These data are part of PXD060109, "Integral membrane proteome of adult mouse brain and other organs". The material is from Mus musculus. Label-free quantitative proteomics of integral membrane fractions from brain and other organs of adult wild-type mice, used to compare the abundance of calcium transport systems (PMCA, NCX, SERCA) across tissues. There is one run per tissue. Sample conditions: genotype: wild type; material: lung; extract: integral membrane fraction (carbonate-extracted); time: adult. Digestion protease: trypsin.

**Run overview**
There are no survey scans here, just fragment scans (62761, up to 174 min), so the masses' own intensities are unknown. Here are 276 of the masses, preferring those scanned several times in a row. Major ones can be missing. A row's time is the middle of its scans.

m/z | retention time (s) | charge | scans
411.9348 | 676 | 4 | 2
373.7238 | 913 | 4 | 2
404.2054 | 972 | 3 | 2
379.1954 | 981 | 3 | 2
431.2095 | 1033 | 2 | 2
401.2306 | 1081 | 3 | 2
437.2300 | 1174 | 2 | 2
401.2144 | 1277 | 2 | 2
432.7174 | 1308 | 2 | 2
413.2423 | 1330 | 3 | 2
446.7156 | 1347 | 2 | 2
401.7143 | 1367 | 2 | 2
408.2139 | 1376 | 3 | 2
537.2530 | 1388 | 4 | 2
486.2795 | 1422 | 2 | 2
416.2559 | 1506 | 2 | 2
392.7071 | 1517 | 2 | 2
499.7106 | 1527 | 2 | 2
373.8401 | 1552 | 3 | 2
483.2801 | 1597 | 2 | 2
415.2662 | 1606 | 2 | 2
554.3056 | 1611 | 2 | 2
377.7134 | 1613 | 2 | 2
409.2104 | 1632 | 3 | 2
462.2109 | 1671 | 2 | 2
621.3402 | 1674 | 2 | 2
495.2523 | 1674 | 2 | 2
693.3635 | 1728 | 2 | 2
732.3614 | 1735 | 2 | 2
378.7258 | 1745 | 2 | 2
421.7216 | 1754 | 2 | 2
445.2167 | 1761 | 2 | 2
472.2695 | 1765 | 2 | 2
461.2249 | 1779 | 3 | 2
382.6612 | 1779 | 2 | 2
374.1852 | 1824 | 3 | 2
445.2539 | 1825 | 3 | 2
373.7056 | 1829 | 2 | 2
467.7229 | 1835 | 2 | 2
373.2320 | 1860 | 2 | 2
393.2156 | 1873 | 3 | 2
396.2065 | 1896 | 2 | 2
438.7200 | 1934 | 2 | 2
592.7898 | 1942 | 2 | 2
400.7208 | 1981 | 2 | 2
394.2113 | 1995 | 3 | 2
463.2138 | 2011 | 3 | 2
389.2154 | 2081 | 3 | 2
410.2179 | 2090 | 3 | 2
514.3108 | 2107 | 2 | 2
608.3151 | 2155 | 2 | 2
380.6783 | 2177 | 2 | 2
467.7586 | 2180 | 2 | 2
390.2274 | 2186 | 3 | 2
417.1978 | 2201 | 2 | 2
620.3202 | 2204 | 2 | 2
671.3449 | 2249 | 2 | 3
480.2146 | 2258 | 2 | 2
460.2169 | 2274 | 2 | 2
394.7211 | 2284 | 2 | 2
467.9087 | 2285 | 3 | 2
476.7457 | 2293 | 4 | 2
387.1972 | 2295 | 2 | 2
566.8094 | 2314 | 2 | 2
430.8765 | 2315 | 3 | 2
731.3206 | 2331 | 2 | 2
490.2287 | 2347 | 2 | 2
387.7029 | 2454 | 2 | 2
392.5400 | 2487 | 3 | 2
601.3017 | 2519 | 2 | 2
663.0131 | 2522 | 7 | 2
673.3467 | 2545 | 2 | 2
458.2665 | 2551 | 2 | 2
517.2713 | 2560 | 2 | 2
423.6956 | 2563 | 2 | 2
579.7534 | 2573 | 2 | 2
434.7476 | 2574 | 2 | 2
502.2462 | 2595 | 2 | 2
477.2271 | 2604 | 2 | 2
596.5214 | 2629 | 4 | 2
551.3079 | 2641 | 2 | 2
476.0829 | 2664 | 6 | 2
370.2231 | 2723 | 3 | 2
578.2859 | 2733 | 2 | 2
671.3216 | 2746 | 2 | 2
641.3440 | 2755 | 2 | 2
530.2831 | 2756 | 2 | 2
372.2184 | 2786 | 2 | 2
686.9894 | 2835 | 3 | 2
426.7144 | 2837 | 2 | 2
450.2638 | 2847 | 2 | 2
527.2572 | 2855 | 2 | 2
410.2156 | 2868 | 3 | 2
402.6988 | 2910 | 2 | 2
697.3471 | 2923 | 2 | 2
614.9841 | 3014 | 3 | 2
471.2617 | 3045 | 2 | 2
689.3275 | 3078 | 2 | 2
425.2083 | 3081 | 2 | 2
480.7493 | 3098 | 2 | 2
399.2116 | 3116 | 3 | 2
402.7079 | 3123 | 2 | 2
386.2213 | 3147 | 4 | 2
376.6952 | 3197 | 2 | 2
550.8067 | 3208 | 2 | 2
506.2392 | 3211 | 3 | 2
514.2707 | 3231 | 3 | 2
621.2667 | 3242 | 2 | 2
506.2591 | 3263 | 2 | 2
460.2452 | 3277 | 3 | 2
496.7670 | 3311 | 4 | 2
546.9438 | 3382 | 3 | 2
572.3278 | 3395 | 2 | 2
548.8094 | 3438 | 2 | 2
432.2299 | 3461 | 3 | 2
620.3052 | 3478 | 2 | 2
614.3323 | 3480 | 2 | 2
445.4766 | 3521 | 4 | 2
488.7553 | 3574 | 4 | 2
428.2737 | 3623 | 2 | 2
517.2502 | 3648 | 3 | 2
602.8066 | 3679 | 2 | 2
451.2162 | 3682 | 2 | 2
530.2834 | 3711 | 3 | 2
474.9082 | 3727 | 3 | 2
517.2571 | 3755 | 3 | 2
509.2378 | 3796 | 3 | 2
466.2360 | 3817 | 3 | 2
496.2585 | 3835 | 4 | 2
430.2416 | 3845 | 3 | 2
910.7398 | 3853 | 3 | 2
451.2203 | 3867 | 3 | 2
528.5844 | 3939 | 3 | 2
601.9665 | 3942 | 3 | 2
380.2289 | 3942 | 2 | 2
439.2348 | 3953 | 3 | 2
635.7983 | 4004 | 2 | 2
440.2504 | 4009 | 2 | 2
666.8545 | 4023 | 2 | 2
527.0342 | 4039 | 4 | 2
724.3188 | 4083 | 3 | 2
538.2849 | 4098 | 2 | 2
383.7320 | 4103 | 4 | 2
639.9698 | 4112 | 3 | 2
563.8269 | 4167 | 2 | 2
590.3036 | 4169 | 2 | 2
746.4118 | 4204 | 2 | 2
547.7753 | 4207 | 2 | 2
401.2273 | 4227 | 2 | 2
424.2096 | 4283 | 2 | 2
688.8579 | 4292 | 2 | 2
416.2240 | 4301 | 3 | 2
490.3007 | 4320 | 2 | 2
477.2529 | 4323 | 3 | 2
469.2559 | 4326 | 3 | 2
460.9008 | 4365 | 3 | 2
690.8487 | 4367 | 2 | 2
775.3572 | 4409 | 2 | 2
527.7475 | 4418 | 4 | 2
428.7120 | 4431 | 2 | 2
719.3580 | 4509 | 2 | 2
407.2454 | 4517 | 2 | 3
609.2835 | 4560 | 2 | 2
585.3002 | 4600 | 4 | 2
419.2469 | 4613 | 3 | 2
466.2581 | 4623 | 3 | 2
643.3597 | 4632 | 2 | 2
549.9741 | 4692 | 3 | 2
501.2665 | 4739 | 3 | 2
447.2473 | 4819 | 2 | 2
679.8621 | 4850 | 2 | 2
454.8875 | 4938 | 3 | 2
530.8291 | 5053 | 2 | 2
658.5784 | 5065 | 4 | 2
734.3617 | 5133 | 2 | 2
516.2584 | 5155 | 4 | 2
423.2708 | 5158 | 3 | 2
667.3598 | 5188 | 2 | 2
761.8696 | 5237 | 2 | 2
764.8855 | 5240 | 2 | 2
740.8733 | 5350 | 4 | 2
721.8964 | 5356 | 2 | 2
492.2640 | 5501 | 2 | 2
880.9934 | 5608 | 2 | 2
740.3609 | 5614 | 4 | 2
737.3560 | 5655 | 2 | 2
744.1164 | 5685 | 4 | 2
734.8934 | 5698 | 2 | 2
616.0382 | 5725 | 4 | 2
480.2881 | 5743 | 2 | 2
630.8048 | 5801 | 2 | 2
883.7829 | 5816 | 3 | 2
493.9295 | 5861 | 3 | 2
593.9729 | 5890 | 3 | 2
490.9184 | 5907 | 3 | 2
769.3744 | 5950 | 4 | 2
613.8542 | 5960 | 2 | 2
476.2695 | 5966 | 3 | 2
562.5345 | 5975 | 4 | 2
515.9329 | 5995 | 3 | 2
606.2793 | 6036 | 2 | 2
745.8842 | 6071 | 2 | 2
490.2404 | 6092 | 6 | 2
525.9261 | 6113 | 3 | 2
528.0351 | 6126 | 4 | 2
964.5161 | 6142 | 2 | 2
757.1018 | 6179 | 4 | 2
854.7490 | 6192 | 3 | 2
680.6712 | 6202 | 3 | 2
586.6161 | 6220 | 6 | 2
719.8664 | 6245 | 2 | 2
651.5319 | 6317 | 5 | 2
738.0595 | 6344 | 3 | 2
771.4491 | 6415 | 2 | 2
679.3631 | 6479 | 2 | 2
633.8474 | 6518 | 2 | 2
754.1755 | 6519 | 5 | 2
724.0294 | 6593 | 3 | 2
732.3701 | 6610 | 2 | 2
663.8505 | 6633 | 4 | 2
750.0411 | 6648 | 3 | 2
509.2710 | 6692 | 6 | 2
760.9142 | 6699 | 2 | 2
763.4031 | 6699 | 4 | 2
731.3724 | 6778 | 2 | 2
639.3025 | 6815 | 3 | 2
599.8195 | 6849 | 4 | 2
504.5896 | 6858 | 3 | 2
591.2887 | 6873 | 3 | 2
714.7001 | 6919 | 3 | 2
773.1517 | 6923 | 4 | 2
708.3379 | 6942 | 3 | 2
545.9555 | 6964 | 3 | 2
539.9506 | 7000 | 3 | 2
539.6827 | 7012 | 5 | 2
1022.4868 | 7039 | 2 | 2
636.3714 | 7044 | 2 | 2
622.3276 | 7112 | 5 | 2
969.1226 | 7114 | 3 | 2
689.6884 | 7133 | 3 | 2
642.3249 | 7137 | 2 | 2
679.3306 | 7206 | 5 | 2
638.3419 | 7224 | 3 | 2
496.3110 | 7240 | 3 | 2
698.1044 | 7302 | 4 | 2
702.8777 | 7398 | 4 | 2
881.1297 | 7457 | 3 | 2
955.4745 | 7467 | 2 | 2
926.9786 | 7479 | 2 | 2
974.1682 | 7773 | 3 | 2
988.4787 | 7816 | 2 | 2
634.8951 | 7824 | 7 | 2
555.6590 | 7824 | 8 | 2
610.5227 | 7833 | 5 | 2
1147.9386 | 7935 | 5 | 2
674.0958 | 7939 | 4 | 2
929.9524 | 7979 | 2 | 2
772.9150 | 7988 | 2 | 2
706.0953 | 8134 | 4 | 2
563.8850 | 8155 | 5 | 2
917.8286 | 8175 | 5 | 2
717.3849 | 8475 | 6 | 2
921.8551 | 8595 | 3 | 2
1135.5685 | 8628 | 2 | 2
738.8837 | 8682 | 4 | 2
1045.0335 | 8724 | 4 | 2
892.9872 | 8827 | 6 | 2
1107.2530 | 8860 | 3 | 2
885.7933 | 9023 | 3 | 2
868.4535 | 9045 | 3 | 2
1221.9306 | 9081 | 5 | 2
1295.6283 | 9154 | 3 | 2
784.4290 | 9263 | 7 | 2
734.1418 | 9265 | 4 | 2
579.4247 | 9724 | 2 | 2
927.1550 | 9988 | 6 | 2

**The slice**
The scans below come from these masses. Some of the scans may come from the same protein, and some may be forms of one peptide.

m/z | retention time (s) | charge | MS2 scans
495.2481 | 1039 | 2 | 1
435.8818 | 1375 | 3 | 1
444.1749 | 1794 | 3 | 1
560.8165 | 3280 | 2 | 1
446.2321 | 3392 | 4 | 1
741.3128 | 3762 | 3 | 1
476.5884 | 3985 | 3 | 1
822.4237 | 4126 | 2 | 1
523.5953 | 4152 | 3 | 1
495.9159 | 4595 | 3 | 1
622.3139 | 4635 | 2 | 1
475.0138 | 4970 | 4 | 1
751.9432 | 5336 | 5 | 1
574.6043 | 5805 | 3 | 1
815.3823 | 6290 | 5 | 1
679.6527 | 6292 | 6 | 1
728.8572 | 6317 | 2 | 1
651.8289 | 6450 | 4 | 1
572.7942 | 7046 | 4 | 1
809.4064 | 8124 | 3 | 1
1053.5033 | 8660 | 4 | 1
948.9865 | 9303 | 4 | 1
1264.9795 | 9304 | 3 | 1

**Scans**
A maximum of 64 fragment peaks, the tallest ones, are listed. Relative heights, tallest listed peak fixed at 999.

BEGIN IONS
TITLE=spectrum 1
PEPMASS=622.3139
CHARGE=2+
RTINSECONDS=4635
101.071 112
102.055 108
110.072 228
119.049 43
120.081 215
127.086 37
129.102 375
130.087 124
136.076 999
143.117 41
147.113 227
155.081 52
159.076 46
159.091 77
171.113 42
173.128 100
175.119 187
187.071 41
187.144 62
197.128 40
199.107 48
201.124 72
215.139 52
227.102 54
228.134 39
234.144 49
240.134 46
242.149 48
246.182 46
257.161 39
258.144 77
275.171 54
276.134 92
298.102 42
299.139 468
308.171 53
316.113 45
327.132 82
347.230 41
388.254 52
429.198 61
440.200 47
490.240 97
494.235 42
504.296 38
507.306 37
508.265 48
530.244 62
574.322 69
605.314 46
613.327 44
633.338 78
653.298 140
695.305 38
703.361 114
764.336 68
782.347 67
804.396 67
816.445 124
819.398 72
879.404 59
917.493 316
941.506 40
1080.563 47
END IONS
Rank 1: YYTLEE(+57.02)IQK
Probability: 0.70
Not ruled out: -
Protein: Cytochrome b5 (Cyb5a, P56395), if the peptide is right
Ion assignments: Imm-Q at 101.07 | Imm-E at 102.06 | y1-H2O at 129.10 | y1-NH3 at 130.09 | Imm-Y at 136.08 | y1 at 147.11 | int. TL-CO at 187.14 | int. TL-H2O at 197.13 | int. TL at 215.14 | int. IQ at 242.15 | y2-H2O at 257.16 | y2-NH3 at 258.14 | y2 at 275.17 | int. EE(+57.02)-H2O at 298.10 | a2 at 299.14 | int. EE(+57.02) at 316.11 | b2 at 327.13 | y3 at 388.25 | int. LEE(+57.02) at 429.20 | int. TLEE(+57.02) at 530.24 | y4 at 574.32 | y5 at 703.36 | y6 at 816.45 | y7 at 917.49 | y8 at 1080.56

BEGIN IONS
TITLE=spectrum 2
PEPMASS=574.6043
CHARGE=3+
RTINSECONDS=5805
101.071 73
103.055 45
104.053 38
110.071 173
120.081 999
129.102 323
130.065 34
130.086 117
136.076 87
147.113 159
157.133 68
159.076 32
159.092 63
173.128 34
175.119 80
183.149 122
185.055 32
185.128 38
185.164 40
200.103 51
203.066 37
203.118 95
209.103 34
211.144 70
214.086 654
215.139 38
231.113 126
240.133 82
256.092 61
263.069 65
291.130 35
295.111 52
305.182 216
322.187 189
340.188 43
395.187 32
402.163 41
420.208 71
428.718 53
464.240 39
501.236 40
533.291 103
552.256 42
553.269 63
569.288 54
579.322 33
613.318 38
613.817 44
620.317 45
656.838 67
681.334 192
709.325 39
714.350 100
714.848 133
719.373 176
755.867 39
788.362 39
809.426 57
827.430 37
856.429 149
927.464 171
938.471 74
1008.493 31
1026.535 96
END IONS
Rank 1: FM(+15.99)DSAQVAHWLDGTK
Probability: 0.99
Not ruled out: -
Protein: Band 4.1-like protein 5 (Epb41l5, Q8BGS1)
Ion assignments: Imm-Q at 101.07 | Imm-M at 104.05 | Imm-H at 110.07 | Imm-F at 120.08 | y1-H2O at 129.10 | y1-NH3 at 130.09 | y1 at 147.11 | int. SA at 159.08 | Imm-W at 159.09 | int. DS-H2O at 185.06 | int. AQ at 200.10 | int. DS at 203.07 | int. AH at 209.10 | b2-CH4SO at 231.11 | int. M(+15.99)D at 263.07 | b2 at 295.11 | y3 at 305.18 | int. DSAQ at 402.16 | y4 at 420.21 | y7++ at 428.72 | y8++ at 464.24 | y5 at 533.29 | int. HWLD at 552.26 | parent-CH4SO+++ at 553.27 | y10-NH3++ at 569.29 | y11++ at 613.32 | y11++ 13C at 613.82 | y12++ at 656.84 | y13++ at 714.35 | y13++ 13C at 714.85 | y6 at 719.37 | y7 at 856.43 | y8 at 927.46 | y9 at 1026.54

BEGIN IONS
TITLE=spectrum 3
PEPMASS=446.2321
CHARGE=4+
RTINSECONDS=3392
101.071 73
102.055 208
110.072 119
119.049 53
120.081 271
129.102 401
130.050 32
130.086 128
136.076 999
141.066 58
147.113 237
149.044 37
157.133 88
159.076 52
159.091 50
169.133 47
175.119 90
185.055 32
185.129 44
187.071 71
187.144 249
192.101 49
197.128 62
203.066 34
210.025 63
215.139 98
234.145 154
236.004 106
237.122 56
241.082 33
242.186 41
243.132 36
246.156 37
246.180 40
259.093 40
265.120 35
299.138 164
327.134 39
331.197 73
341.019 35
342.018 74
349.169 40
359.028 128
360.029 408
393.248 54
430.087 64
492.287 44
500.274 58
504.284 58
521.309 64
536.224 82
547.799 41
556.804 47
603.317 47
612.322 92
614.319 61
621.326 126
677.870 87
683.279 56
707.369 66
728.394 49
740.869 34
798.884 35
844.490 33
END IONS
Rank 1: YYTLEEIQKHKDSK
Probability: 0.99
Not ruled out: -
Protein: Cytochrome b5 (Cyb5a, P56395)
Ion assignments: Imm-Q at 101.07 | Imm-E at 102.06 | Imm-H at 110.07 | y1-H2O at 129.10 | y1-NH3 at 130.09 | Imm-Y at 136.08 | y1 at 147.11 | y2 at 234.15 | a2 at 299.14 | b2 at 327.13 | y3 at 349.17 | y8++ at 492.29 | y9-H2O++ at 547.80 | y9++ at 556.80 | y10-H2O++ at 612.32 | y5 at 614.32 | y10++ at 621.33 | y11++ at 677.87 | y12++ at 728.39
Further peaks fit a co-eluting peptide: KLEEEGEQFVK/3 at m/z 445.90, with b2 at 242.19 | y2 at 246.18 | y3 at 393.25 | b4 at 500.27 | y4 at 521.31 | y6 at 707.37

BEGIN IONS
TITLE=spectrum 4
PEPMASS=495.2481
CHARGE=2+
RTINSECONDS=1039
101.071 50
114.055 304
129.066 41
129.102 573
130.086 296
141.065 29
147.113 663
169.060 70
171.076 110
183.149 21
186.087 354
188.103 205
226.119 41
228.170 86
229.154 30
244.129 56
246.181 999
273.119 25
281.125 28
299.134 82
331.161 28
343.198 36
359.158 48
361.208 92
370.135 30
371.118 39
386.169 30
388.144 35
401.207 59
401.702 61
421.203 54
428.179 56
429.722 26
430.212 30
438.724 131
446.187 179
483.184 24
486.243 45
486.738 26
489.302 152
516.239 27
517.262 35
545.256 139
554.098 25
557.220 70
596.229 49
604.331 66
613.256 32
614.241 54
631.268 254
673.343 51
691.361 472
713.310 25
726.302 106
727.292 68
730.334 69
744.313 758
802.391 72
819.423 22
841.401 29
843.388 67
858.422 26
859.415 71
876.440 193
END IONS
Rank 1: (+42.01)-AGQSDKDVK
Probability: 0.99
Not ruled out: -
Protein: Cytochrome b5 (Cyb5a, P56395)
Ion assignments: Imm-Q at 101.07 | b1 at 114.06 | y1-H2O at 129.10 | y1-NH3 at 130.09 | y1 at 147.11 | b2 at 171.08 | int. GQ at 186.09 | y2-H2O at 228.17 | y2-NH3 at 229.15 | int. DK at 244.13 | y2 at 246.18 | int. GQS at 273.12 | b3-H2O at 281.13 | b3 at 299.13 | int. SDK at 331.16 | y3-H2O at 343.20 | int. DKD at 359.16 | y3 at 361.21 | b4 at 386.17 | int. GQSD at 388.14 | y7-H2O++ at 401.21 | y7-NH3++ at 401.70 | y8-H2O++ at 429.72 | y8-NH3++ at 430.21 | y8++ at 438.72 | int. SDKD at 446.19 | b5-H2O at 483.18 | parent-H2O++ at 486.24 | parent-NH3++ at 486.74 | y4 at 489.30 | y5 at 604.33 | y6 at 691.36 | b7-H2O at 726.30 | b7-NH3 at 727.29 | b7 at 744.31 | y7-NH3 at 802.39 | y7 at 819.42 | b8 at 843.39 | y8-H2O at 858.42 | y8-NH3 at 859.42 | y8 at 876.44

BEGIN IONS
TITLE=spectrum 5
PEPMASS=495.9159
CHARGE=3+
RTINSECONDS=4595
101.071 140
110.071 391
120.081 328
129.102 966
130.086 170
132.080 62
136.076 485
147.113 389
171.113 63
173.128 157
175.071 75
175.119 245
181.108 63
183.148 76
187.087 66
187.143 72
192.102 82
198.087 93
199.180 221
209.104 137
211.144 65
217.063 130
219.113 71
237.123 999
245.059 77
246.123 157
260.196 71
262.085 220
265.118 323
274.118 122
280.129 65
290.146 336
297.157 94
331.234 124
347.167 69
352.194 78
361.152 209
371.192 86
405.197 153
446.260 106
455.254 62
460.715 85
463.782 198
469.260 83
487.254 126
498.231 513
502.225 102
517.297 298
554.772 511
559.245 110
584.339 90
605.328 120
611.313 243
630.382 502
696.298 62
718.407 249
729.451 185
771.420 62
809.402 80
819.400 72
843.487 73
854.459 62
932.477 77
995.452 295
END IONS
Rank 1: TYIIGELH(+57.02)PDDR
Probability: 0.30
Not ruled out: TYIIGELHPD(+57.02)DR, 0.30; TYIIGELHPDD(+57.02)R, 0.10
Positional isomers that this scan does not fully resolve.
Protein: Cytochrome b5 (Cyb5a, P56395), if the peptide is right
Ion assignments for the leading candidate: Imm-H at 110.07 | Imm-Y at 136.08 | y1 at 175.12 | a2 at 237.12 | b2 at 265.12 | y2 at 290.15 | y6++ at 405.20 | y7-H2O++ at 460.72 | y8++ at 498.23 | y4 at 502.23 | y9++ at 554.77 | y10++ at 611.31 | y8 at 995.45

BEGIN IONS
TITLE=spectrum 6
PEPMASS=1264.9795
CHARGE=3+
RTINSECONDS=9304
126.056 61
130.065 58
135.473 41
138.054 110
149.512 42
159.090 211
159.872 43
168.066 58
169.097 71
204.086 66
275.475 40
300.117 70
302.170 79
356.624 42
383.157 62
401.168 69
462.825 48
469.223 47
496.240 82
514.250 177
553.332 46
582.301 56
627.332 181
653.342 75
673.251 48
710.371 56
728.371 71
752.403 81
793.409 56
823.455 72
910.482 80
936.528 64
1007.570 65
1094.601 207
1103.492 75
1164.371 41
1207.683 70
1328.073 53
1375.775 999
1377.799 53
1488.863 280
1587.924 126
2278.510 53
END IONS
Rank 1: PSDTLITTVESNSSWWTNWVIPAISALAVALMYR
Probability: 0.99
Not ruled out: -
Protein: Cytochrome b5 (Cyb5a, P56395)
Ion assignments: Imm-W at 159.09 | int. PA at 169.10 | b3 at 300.12 | int. TTV at 302.17 | b4-H2O at 383.16 | b4 at 401.17 | y3 at 469.22 | b5-H2O at 496.24 | b5 at 514.25 | int. PAISAL at 553.33 | y4 at 582.30 | b6 at 627.33 | y5 at 653.34 | b7-H2O at 710.37 | b7 at 728.37 | y6 at 752.40 | y7 at 823.46 | b9-H2O at 910.48 | y8 at 936.53 | y9 at 1007.57 | y10 at 1094.60 | y11 at 1207.68 | y13 at 1375.78 | y14 at 1488.86 | y15 at 1587.92

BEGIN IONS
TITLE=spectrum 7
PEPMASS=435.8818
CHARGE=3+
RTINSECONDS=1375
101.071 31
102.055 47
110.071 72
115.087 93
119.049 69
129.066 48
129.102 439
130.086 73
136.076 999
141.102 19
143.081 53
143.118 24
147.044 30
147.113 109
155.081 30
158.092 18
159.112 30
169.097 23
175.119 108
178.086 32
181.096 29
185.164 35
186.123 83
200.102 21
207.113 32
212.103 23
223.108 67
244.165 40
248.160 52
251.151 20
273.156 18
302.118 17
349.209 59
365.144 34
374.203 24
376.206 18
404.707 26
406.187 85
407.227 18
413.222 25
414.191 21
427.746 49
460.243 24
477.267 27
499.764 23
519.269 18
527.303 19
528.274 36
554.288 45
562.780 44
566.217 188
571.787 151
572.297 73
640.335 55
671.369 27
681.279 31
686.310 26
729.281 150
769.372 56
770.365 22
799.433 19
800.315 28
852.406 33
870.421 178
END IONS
Rank 1: YSGKTEYQTTK
Probability: 0.99
Not ruled out: -
Protein: Band 4.1-like protein 5 (Epb41l5, Q8BGS1)
Ion assignments: Imm-Q at 101.07 | Imm-E at 102.06 | y1-H2O at 129.10 | y1-NH3 at 130.09 | Imm-Y at 136.08 | y1 at 147.11 | int. GK at 186.12 | a2 at 223.11 | y2 at 248.16 | int. SGK at 273.16 | y3 at 349.21 | int. SGKT at 374.20 | b7-H2O++ at 406.19 | y4-NH3 at 460.24 | y4 at 477.27 | y8++ at 499.76 | y9-H2O++ at 519.27 | y9++ at 528.27 | y10-H2O++ at 562.78 | y10++ at 571.79 | y5 at 640.34 | y6 at 769.37 | y7-H2O at 852.41 | y7 at 870.42

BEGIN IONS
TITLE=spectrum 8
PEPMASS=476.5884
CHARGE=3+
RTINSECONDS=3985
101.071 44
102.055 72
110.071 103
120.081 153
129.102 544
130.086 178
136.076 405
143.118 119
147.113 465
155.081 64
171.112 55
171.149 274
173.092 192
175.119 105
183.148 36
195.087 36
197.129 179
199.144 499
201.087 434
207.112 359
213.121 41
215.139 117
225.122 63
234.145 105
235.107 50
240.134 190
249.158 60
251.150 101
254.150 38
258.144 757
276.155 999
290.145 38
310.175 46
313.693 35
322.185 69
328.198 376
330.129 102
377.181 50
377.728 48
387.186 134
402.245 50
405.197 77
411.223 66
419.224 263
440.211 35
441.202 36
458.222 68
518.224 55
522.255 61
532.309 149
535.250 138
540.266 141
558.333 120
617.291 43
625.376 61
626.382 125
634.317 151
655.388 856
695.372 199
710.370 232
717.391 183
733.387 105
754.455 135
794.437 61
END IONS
Rank 1: KENYVVYLGQSK
Probability: 0.99
Not ruled out: -
Protein: Urokinase-type plasminogen activator (Plau, P06869)
Ion assignments: Imm-Q at 101.07 | Imm-E at 102.06 | y1-H2O at 129.10 | y1-NH3 at 130.09 | Imm-Y at 136.08 | y1 at 147.11 | y3-NH3++ at 173.09 | y2 at 234.15 | b2-H2O at 240.13 | b2 at 258.14 | int. NYV at 377.18 | y4 at 419.22 | b7-NH3++ at 440.21 | b4-NH3 at 518.22 | y5 at 532.31 | b4 at 535.25 | b5-NH3 at 617.29 | b5 at 634.32 | y6 at 695.37 | b6 at 733.39 | y7 at 794.44
Further peaks fit a co-eluting peptide: VVVPGVVGAR/2 at m/z 476.80, with y1 at 175.12 | b2 at 199.14 | y4 at 402.25 | y6 at 558.33 | y7 at 655.39 | y8 at 754.46

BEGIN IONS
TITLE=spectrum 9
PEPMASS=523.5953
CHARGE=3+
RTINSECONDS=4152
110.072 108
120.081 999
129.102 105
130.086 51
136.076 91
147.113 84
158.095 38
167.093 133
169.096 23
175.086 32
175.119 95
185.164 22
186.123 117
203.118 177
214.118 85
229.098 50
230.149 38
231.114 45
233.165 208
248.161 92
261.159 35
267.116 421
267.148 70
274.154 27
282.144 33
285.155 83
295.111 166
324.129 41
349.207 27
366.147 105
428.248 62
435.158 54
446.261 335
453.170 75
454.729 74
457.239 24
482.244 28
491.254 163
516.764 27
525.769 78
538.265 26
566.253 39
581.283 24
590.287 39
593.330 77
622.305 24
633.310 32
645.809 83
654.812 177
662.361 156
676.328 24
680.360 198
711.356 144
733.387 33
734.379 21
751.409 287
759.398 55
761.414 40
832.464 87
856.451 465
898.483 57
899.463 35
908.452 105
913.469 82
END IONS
Rank 1: FLEEH(+57.02)PGGEEVLR
Probability: 0.55
Not ruled out: FLEEHPGGE(+57.02)EVLR, 0.10; FLEEHPGGEE(+57.02)VLR, 0.10
Positional isomers that this scan does not fully resolve.
Protein: Cytochrome b5 (Cyb5a, P56395), if the peptide is right
Ion assignments for the leading candidate: Imm-H at 110.07 | Imm-F at 120.08 | y1 at 175.12 | a2 at 233.17 | b2 at 261.16 | int. EEH(+57.02) at 453.17 | y9-H2O++ at 516.76 | y9++ at 525.77 | int. LEEH(+57.02) at 566.25 | y10-H2O++ at 581.28 | y10++ at 590.29 | y11-H2O++ at 645.81 | y11++ at 654.81 | y12++ at 711.36 | y7 at 759.40 | y8 at 856.45

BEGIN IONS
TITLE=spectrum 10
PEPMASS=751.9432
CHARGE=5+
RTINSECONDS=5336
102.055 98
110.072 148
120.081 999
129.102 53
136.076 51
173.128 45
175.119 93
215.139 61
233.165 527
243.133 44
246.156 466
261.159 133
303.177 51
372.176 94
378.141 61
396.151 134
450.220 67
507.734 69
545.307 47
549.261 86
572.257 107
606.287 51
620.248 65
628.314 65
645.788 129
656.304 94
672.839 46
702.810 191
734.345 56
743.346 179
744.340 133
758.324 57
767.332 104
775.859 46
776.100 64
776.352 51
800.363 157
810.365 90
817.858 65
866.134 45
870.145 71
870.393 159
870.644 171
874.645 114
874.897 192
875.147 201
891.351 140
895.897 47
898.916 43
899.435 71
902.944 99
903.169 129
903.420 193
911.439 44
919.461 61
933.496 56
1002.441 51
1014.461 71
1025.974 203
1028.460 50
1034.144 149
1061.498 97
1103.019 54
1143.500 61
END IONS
Rank 1: FLEEHPGGEEVLREQAGGDATENFEDVGH(+57.02)STDAR
Probability: 0.60
Not ruled out: FLEEHPGGEEVLREQAGGDATENFEDVGHSTD(+57.02)AR, 0.10
Positional isomers that this scan does not fully resolve.
Protein: Cytochrome b5 (Cyb5a, P56395), if the peptide is right
Ion assignments for the leading candidate: Imm-E at 102.06 | Imm-H at 110.07 | Imm-F at 120.08 | y1 at 175.12 | int. LE-CO at 215.14 | a2 at 233.17 | int. LE at 243.13 | y2 at 246.16 | b2 at 261.16 | y6++ at 372.18 | int. EEH-H2O at 378.14 | int. EEH at 396.15 | y8++ at 450.22 | y9++ at 507.73 | y5 at 549.26 | y10++ at 572.26 | a5 at 628.31 | y11++ at 645.79 | b5 at 656.30 | y12++ at 702.81 | y6 at 743.35 | y13-H2O++ at 758.32 | y13++ at 767.33 | y7 at 800.36 | y14++ at 817.86 | y8 at 899.44 | b16++ at 911.44 | y9 at 1014.46 | b19++ at 1025.97 | y29+++ at 1034.14 | b20++ at 1061.50 | b21-H2O++ at 1103.02 | y10 at 1143.50

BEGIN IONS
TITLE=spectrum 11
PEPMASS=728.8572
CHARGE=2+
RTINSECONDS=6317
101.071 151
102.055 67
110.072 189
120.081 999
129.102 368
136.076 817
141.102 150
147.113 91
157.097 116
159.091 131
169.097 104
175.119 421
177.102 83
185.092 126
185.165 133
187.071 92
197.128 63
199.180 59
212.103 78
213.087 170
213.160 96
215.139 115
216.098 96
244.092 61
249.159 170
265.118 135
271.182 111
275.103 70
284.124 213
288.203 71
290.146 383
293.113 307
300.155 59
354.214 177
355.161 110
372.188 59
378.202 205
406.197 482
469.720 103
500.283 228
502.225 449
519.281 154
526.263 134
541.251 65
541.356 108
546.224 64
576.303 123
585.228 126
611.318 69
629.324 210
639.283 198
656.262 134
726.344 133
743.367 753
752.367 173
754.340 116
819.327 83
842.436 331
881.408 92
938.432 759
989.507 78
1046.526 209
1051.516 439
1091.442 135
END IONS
Rank 1: (+27.99)-TYIIGELHPDDR
Probability: 0.90
Not ruled out: -
Protein: Cytochrome b5 (Cyb5a, P56395)
Ion assignments: a1 at 102.06 | Imm-H at 110.07 | Imm-Y at 136.08 | y1 at 175.12 | int. PD-CO at 185.09 | int. GE at 187.07 | int. PD at 213.09 | a2 at 265.12 | b2-H2O at 275.10 | y2 at 290.15 | b2 at 293.11 | int. IGE at 300.16 | a3 at 378.20 | b3 at 406.20 | y8++ at 469.72 | y4 at 502.23 | b4 at 519.28 | y9++ at 526.26 | b5 at 576.30 | y5 at 639.28 | y6 at 752.37 | y7 at 881.41 | y8 at 938.43 | y9 at 1051.52

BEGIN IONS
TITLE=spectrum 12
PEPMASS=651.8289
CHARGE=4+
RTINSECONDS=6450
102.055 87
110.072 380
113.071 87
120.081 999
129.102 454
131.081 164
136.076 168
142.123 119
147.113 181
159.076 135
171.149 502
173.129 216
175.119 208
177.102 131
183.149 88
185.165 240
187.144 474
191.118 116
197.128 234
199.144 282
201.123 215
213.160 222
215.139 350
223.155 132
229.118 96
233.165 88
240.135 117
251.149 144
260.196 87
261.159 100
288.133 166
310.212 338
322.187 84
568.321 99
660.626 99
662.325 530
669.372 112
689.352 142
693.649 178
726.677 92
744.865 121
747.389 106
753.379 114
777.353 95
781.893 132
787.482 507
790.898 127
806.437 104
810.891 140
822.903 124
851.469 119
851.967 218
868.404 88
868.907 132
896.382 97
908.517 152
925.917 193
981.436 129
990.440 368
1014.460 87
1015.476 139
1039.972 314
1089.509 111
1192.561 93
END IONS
Rank 1: LTLVVVEDDDQGKEQEHTFVFR
Probability: 0.99
Not ruled out: -
Protein: Band 4.1-like protein 5 (Epb41l5, Q8BGS1)
Ion assignments: Imm-E at 102.06 | Imm-H at 110.07 | Imm-F at 120.08 | int. VV-CO at 171.15 | y1 at 175.12 | int. LV-CO at 185.17 | a2 at 187.14 | b2-H2O at 197.13 | int. VV at 199.14 | int. VE-CO at 201.12 | int. LV at 213.16 | b2 at 215.14 | int. VE at 229.12 | b3-H2O at 310.21 | y2 at 322.19 | y4 at 568.32 | y16+++ at 660.63 | y5 at 669.37 | y11++ at 689.35 | y17+++ at 693.65 | y18+++ at 726.68 | y12-NH3++ at 744.87 | y12++ at 753.38 | y6 at 806.44 | y13++ at 810.89 | y14++ at 868.40 | y14++ 13C at 868.91 | y15++ at 925.92 | y16-H2O++ at 981.44 | y16++ at 990.44 | y17++ at 1039.97 | y18++ at 1089.51 | y9 at 1192.56

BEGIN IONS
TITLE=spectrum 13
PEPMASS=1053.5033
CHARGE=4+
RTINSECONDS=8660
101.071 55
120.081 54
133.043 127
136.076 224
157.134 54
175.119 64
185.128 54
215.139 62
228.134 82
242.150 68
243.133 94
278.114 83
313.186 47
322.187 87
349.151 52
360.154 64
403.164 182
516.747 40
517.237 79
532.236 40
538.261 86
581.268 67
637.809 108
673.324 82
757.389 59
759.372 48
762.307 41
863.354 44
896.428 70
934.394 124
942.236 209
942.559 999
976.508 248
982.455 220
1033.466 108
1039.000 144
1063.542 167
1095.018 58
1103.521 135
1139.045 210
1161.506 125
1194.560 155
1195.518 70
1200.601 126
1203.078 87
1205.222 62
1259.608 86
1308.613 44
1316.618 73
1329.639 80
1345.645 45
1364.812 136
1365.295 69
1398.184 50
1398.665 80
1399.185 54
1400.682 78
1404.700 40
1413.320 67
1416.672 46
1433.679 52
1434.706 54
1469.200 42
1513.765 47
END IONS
Rank 1: LEC(+57.02)PFDTAVQLAAYNLQAELGDYDLAEHSPELVSEFR
Probability: 0.99
Not ruled out: -
Protein: Band 4.1-like protein 5 (Epb41l5, Q8BGS1)
Ion assignments: Imm-Q at 101.07 | Imm-F at 120.08 | Imm-C(cam) at 133.04 | Imm-Y at 136.08 | int. LA-CO at 157.13 | y1 at 175.12 | int. LA at 185.13 | a2 at 215.14 | int. VQ at 228.13 | int. QL at 242.15 | b2 at 243.13 | int. YN at 278.11 | int. QLA at 313.19 | y2 at 322.19 | int. AYN at 349.15 | int. PFD at 360.15 | b3 at 403.16 | int. PFDTA at 532.24 | y4 at 538.26 | y13++ at 757.39 | b6 at 762.31 | b7 at 863.35 | y15++ at 896.43 | b8 at 934.39 | y8 at 976.51 | y17++ at 982.46 | b9 at 1033.47 | y18++ at 1039.00 | y9 at 1063.54 | y19-NH3++ at 1095.02 | y19++ at 1103.52 | y20++ at 1139.05 | y21-NH3++ at 1194.56 | y10 at 1200.60 | y21++ at 1203.08 | y22++ at 1259.61 | y23++ at 1316.62 | y11 at 1329.64 | b12 at 1345.65 | b13-H2O at 1398.67 | y12 at 1400.68 | b13 at 1416.67 | y25++ at 1433.68 | y26++ at 1469.20 | y13 at 1513.77

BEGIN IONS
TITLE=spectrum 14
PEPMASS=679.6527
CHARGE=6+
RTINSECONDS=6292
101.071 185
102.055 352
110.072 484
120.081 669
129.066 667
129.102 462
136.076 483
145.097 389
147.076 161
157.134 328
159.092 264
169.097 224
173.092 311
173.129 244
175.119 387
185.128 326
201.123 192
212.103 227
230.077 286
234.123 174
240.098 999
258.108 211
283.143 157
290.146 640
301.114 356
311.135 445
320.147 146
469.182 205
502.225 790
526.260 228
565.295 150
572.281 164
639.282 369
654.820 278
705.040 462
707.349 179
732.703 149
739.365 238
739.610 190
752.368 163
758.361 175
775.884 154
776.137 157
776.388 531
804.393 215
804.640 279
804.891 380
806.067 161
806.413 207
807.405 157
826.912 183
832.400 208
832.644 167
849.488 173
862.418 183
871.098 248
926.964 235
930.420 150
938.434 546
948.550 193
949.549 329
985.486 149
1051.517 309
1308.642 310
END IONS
Against scan 11, this peptide measures about 2616.17 Da heavier. Recurring here: that scan's y1, y2, y4, y5, y6, y8, y9 and y9++.
Rank 1: EQAGGDATENFEDVGHSTDARELSKTYIIGELHPDDR
Probability: 0.90
Not ruled out: -
Protein: Cytochrome b5 (Cyb5a, P56395)
Ion assignments: Imm-Q at 101.07 | a1 at 102.06 | Imm-H at 110.07 | Imm-F at 120.08 | int. AG at 129.07 | Imm-Y at 136.08 | int. AT-CO at 145.10 | int. AT at 173.09 | int. LS-CO at 173.13 | y1 at 175.12 | int. LS at 201.12 | int. GGD at 230.08 | b2-H2O at 240.10 | b2 at 258.11 | y2 at 290.15 | int. AGGD at 301.11 | b3-H2O at 311.14 | y5++ at 320.15 | y4 at 502.23 | y9++ at 526.26 | y5 at 639.28 | y18+++ at 705.04 | y6 at 752.37 | y21+++ at 806.07 | y8 at 938.43 | y9 at 1051.52

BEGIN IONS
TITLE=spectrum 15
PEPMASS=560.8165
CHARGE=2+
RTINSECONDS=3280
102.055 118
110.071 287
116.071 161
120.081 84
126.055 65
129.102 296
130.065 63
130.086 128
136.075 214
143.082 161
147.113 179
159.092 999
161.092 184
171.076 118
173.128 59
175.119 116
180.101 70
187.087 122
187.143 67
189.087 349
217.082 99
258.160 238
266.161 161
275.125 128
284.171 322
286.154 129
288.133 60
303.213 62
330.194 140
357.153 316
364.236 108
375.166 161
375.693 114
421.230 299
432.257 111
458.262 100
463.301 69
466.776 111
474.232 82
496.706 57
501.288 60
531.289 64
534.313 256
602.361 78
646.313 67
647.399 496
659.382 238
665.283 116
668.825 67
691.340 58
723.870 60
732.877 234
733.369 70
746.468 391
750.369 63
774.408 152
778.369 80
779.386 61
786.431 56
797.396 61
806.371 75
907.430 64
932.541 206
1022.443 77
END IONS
Rank 1: STWVILHHK
Probability: 0.99
Not ruled out: -
Protein: Cytochrome b5 (Cyb5a, P56395)
Ion assignments: Imm-H at 110.07 | y1-H2O at 129.10 | y1-NH3 at 130.09 | y1 at 147.11 | Imm-W at 159.09 | a2 at 161.09 | b2-H2O at 171.08 | b2 at 189.09 | int. WV-CO at 258.16 | y2-H2O at 266.16 | int. HH at 275.13 | y2 at 284.17 | int. WV at 286.15 | int. TW at 288.13 | b3-H2O at 357.15 | int. ILH at 364.24 | b3 at 375.17 | y3 at 421.23 | y7-NH3++ at 458.26 | int. VILH at 463.30 | y7++ at 466.78 | b4 at 474.23 | y4 at 534.31 | y5 at 647.40 | y6 at 746.47 | y7 at 932.54

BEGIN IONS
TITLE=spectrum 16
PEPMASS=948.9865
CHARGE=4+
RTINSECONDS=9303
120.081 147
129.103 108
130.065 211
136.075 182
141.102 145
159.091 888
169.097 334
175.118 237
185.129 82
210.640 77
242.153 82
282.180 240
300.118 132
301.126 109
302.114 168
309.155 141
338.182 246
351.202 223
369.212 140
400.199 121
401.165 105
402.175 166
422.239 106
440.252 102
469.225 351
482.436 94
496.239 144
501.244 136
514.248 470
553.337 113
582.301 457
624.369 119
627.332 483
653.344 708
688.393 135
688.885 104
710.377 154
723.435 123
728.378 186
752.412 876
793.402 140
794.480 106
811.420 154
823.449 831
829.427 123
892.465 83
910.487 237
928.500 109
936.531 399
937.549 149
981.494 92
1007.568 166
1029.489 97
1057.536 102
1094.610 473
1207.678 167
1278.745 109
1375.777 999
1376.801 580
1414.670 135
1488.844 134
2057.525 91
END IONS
The same neutral mass as scan 6, in a different charge state and at about the same time. The peaks in common include that scan's y6, y7, y8, y9, y10, y11, y13 and y14.
Rank 1: PSDTLITTVESNSSWWTNWVIPAISALAVALMYR
Probability: 0.99
Not ruled out: -
Protein: Cytochrome b5 (Cyb5a, P56395)
Ion assignments: Imm-Y at 136.08 | int. PA-CO at 141.10 | Imm-W at 159.09 | int. PA at 169.10 | y1 at 175.12 | int. AI at 185.13 | int. IPA at 282.18 | b3 at 300.12 | int. NW at 301.13 | y2 at 338.18 | int. PAIS at 369.21 | int. NWV at 400.20 | b4 at 401.17 | int. WTN at 402.18 | int. PAISA at 440.25 | y3 at 469.23 | b5-H2O at 496.24 | int. TNWV at 501.24 | b5 at 514.25 | int. PAISAL at 553.34 | y4 at 582.30 | b6 at 627.33 | y5 at 653.34 | y13++ at 688.39 | b7-H2O at 710.38 | b7 at 728.38 | y6 at 752.41 | y15++ at 794.48 | b8-H2O at 811.42 | y7 at 823.45 | b8 at 829.43 | b9-H2O at 910.49 | b9 at 928.50 | y8 at 936.53 | y9 at 1007.57 | b10 at 1057.54 | y10 at 1094.61 | y11 at 1207.68 | y13 at 1375.78 | b14-H2O at 1414.67 | y14 at 1488.84

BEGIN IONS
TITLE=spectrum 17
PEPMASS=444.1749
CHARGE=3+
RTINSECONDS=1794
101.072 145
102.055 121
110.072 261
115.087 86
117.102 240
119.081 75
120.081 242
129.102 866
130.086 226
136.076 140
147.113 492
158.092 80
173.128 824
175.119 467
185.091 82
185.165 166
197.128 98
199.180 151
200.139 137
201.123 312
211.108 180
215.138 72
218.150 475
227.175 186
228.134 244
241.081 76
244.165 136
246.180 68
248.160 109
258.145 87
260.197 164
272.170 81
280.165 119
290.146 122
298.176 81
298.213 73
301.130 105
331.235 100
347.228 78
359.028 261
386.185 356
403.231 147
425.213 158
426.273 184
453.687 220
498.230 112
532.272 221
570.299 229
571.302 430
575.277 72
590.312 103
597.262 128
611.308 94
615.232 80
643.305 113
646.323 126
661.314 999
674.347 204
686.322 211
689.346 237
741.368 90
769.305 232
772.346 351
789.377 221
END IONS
Rank 1: TC(+57.02)YHGN(+0.98)GDSYR
Probability: 0.85
Not ruled out: -
Protein: Urokinase-type plasminogen activator (Plau, P06869)
Ion assignments: Imm-H at 110.07 | Imm-Y at 136.08 | y1-NH3 at 158.09 | y1 at 175.12 | y3 at 425.21 | y8++ at 453.69 | y5 at 597.26 | y10++ at 615.23 | y7 at 769.31

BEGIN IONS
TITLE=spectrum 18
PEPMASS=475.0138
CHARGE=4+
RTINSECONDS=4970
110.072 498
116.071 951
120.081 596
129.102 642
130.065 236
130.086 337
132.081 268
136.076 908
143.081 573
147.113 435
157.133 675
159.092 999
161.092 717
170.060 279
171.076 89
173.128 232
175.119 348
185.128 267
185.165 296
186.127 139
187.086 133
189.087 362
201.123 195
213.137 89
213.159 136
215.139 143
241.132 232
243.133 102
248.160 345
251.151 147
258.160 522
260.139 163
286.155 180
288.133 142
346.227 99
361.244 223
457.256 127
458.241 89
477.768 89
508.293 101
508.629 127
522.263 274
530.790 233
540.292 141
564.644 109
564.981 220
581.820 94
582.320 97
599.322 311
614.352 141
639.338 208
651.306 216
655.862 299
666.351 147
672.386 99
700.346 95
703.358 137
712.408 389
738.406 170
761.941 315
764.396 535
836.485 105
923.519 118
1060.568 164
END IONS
Against scan 15, this peptide measures about 776.41 Da heavier. Shared peaks include that scan's b2 and y1. Moved by the same mass: that scan's y2 to 1060.57 (y8 here).
Rank 1: STWVILHHK(+57.02)VYDLTK
Probability: 0.75
Not ruled out: STWVILHH(+57.02)KVYDLTK, 0.15
Positional isomers that this scan does not fully resolve.
Protein: Cytochrome b5 (Cyb5a, P56395)
Ion assignments for the leading candidate: Imm-H at 110.07 | y2-NH3++ at 116.07 | y1-H2O at 129.10 | y1-NH3 at 130.09 | Imm-Y at 136.08 | y1 at 147.11 | Imm-W at 159.09 | a2 at 161.09 | b2-H2O at 171.08 | int. VI-CO at 185.17 | b2 at 189.09 | int. VI at 213.16 | int. LT at 215.14 | y2 at 248.16 | int. LH at 251.15 | int. WV-CO at 258.16 | int. TW-CO at 260.14 | int. WV at 286.16 | int. TW at 288.13 | y3 at 361.24 | y12+++ at 508.29 | y12+++ 13C at 508.63 | y8++ at 530.79 | y9++ at 599.32 | y5 at 639.34 | y10++ at 655.86 | y11++ at 712.41 | y6 at 738.41 | y12++ at 761.94 | y7 at 923.52 | y8 at 1060.57

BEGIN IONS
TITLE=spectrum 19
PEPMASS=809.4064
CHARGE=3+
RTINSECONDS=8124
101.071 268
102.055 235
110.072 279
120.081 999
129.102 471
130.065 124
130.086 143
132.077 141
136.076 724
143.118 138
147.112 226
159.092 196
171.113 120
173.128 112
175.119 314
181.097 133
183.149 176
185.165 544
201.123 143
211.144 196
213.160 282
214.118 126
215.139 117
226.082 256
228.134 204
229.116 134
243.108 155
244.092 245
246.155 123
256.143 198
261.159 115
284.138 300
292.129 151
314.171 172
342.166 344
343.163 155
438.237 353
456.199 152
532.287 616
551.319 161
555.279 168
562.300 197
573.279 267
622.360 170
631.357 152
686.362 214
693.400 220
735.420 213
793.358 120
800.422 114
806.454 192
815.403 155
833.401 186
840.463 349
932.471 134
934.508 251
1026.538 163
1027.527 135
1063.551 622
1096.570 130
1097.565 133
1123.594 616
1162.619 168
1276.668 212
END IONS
Rank 1: IVGGEFTEVENQPWFAAIYQK
Probability: 0.99
Not ruled out: -
Protein: Urokinase-type plasminogen activator (Plau, P06869)
Ion assignments: Imm-Q at 101.07 | Imm-E at 102.06 | Imm-F at 120.08 | y1-H2O at 129.10 | y1-NH3 at 130.09 | Imm-Y at 136.08 | y1 at 147.11 | Imm-W at 159.09 | a2 at 185.17 | b2 at 213.16 | int. VGG at 214.12 | int. GGE-H2O at 226.08 | int. GGE at 244.09 | int. VEN at 343.16 | y3 at 438.24 | y4 at 551.32 | y9++ at 562.30 | int. PWFAA at 573.28 | y5 at 622.36 | int. PWFAAI at 686.36 | y6 at 693.40 | b8-H2O at 815.40 | b8 at 833.40 | y7 at 840.46 | b9 at 932.47 | y8 at 1026.54 | y9 at 1123.59

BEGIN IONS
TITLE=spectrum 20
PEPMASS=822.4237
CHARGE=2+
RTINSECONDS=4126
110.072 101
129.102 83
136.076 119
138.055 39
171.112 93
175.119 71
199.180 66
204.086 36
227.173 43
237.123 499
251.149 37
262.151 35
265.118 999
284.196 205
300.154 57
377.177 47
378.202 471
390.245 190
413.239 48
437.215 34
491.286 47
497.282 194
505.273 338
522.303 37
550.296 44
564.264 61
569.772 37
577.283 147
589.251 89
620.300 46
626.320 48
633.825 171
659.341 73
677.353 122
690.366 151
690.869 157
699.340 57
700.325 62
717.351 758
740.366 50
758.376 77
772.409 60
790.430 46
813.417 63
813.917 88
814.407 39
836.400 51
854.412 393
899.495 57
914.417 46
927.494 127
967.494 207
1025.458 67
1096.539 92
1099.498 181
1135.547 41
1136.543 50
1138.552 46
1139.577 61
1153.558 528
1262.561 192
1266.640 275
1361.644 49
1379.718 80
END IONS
Rank 1: TYIIGELHPDDRSK
Probability: 0.99
Not ruled out: -
Protein: Cytochrome b5 (Cyb5a, P56395)
Ion assignments: Imm-H at 110.07 | y1-H2O at 129.10 | Imm-Y at 136.08 | int. IG at 171.11 | int. II-CO at 199.18 | int. II at 227.17 | a2 at 237.12 | int. LH at 251.15 | b2 at 265.12 | int. IIG at 284.20 | int. IGE at 300.15 | b3 at 378.20 | y3 at 390.25 | int. IIGE at 413.24 | int. GELH at 437.22 | b4 at 491.29 | y4 at 505.27 | y10++ at 577.28 | y5 at 620.30 | y11++ at 633.83 | b6-H2O at 659.34 | b6 at 677.35 | y12++ at 690.37 | y12++ 13C at 690.87 | y6-H2O at 699.34 | y6-NH3 at 700.33 | y6 at 717.35 | b13-H2O++ at 740.37 | b7 at 790.43 | parent-H2O++ at 813.42 | parent-NH3++ at 813.92 | y7-H2O at 836.40 | y7 at 854.41 | a8 at 899.50 | b8 at 927.49 | y8 at 967.49 | y9 at 1096.54 | y10-H2O at 1135.55 | y10-H2O 13C at 1136.54 | b10 at 1139.58 | y10 at 1153.56 | y11 at 1266.64 | y12 at 1379.72

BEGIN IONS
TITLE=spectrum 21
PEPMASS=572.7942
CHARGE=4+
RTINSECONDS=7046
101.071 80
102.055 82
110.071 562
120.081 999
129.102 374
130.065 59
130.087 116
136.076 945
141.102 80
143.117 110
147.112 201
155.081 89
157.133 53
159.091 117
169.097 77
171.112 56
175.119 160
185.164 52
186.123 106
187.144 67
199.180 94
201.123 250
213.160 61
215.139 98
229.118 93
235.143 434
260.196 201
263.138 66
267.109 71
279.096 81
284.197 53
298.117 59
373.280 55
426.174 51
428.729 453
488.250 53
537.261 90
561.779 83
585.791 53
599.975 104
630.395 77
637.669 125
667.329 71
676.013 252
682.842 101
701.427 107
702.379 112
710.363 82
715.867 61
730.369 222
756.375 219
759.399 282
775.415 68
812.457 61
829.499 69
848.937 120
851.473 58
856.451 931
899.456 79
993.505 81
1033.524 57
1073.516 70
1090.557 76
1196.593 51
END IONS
Rank 1: VYDLTK(+57.02)FLEEHPGGEEVLR
Probability: 0.75
Not ruled out: -
Protein: Cytochrome b5 (Cyb5a, P56395), if the peptide is right
Ion assignments: Imm-E at 102.06 | Imm-H at 110.07 | Imm-F at 120.08 | Imm-Y at 136.08 | int. PG at 155.08 | y1 at 175.12 | int. VL-CO at 185.16 | int. LT-CO at 187.14 | int. DL-CO at 201.12 | int. VL at 213.16 | int. LT at 215.14 | int. DL at 229.12 | a2 at 235.14 | b2 at 263.14 | int. EH at 267.11 | int. YD at 279.10 | y8++ at 428.73 | y9-H2O++ at 488.25 | y10++ at 561.78 | y15+++ at 599.98 | y16+++ at 637.67 | y17+++ at 676.01 | y12++ at 682.84 | y6 at 702.38 | y18+++ at 730.37 | y13++ at 756.38 | y7 at 759.40 | y14++ at 848.94 | y8 at 856.45 | y15++ at 899.46 | y9 at 993.51

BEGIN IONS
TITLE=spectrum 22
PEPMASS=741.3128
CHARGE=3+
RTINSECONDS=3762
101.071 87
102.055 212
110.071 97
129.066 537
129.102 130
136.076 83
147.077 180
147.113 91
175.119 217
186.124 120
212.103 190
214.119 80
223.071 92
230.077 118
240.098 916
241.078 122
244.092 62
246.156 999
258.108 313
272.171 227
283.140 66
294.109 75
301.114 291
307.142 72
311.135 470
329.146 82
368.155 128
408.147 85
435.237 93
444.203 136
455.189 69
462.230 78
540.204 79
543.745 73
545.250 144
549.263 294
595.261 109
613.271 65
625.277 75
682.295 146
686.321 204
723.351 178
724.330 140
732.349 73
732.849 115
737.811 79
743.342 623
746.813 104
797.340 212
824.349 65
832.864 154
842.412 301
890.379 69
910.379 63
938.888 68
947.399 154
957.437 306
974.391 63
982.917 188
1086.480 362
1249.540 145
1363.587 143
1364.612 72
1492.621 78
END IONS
Rank 1: no reliable match

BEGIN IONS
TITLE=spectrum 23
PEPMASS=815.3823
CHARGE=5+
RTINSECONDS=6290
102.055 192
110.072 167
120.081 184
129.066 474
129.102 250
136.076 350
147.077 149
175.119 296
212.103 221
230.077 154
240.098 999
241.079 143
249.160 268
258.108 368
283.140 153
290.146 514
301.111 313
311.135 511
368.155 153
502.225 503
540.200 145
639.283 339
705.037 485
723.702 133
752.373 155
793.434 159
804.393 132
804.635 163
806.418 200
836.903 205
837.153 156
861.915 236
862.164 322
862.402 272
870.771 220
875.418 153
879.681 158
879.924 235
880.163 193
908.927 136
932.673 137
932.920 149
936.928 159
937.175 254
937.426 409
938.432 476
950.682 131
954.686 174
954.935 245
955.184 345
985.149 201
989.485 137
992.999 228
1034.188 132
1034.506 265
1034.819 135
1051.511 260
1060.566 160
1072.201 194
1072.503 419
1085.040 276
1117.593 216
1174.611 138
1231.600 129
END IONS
Same neutral mass as scan 14, at another charge and at about the same time. Shared peaks include that scan's y1, y2, y4, y5, y6, y8, y9 and y18+++.
Rank 1: EQAGGDATENFEDVGHSTDARELSKTYIIGELHPDDR
Probability: 0.90
Not ruled out: -
Protein: Cytochrome b5 (Cyb5a, P56395)
Ion assignments: a1 at 102.06 | Imm-H at 110.07 | Imm-F at 120.08 | int. AG at 129.07 | Imm-Y at 136.08 | y1 at 175.12 | int. GGD at 230.08 | b2-H2O at 240.10 | b2-NH3 at 241.08 | b2 at 258.11 | y2 at 290.15 | b3-H2O at 311.14 | b4-H2O at 368.16 | y4 at 502.23 | b6-H2O at 540.20 | y5 at 639.28 | y18+++ at 705.04 | y6 at 752.37 | y23+++ at 870.77 | y8 at 938.43 | y26+++ at 985.15 | y9 at 1051.51

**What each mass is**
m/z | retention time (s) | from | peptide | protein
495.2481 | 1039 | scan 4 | (+42.01)-AGQSDKDVK | Cyb5a
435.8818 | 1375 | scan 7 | YSGKTEYQTTK | Epb41l5
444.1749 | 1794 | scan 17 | TC(+57.02)YHGN(+0.98)GDSYR | Plau
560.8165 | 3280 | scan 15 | STWVILHHK | Cyb5a
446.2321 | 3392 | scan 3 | YYTLEEIQKHKDSK | Cyb5a
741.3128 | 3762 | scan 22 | no label | -
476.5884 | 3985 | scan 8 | KENYVVYLGQSK | Plau
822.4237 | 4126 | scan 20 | TYIIGELHPDDRSK | Cyb5a
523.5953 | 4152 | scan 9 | FLEEH(+57.02)PGGEEVLR (uncertain) | Cyb5a, if the peptide is right
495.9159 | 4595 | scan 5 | TYIIGELH(+57.02)PDDR (only a guess) | Cyb5a, if the peptide is right
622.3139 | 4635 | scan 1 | YYTLEE(+57.02)IQK (uncertain) | Cyb5a, if the peptide is right
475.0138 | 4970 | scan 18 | STWVILHHK(+57.02)VYDLTK (site uncertain) | Cyb5a
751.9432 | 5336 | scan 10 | FLEEHPGGEEVLREQAGGDATENFEDVGH(+57.02)STDAR (uncertain) | Cyb5a, if the peptide is right
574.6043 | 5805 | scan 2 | FM(+15.99)DSAQVAHWLDGTK | Epb41l5
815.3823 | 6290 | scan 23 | EQAGGDATENFEDVGHSTDARELSKTYIIGELHPDDR | Cyb5a
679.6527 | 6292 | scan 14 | EQAGGDATENFEDVGHSTDARELSKTYIIGELHPDDR | Cyb5a
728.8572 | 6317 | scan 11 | (+27.99)-TYIIGELHPDDR | Cyb5a
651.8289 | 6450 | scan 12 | LTLVVVEDDDQGKEQEHTFVFR | Epb41l5
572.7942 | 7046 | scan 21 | VYDLTK(+57.02)FLEEHPGGEEVLR (uncertain) | Cyb5a, if the peptide is right
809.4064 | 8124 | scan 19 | IVGGEFTEVENQPWFAAIYQK | Plau
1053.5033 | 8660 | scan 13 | LEC(+57.02)PFDTAVQLAAYNLQAELGDYDLAEHSPELVSEFR | Epb41l5
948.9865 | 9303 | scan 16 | PSDTLITTVESNSSWWTNWVIPAISALAVALMYR | Cyb5a
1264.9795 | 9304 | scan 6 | PSDTLITTVESNSSWWTNWVIPAISALAVALMYR | Cyb5a

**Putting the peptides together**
- Scans 2, 7, 12 and 13: 4 peptides of Band 4.1-like protein 5 (Epb41l5, Q8BGS1). These scans cover residues 88-102, 152-188, 281-302 and 347-357 of its 731 residues.
- Scans 3, 4, 6, 11, 14, 15, 16, 18, 20 and 23: 8 peptides of Cytochrome b5 (Cyb5a, P56395). These scans cover residues 2-39, 53-91 and 95-128 of its 134 residues. Scans 1, 5, 9, 10 and 21 may belong here too.
- Scans 8, 17 and 19: 3 peptides of Urokinase-type plasminogen activator (Plau, P06869). These scans cover residues 70-80, 180-200 and 234-245 of its 433 residues.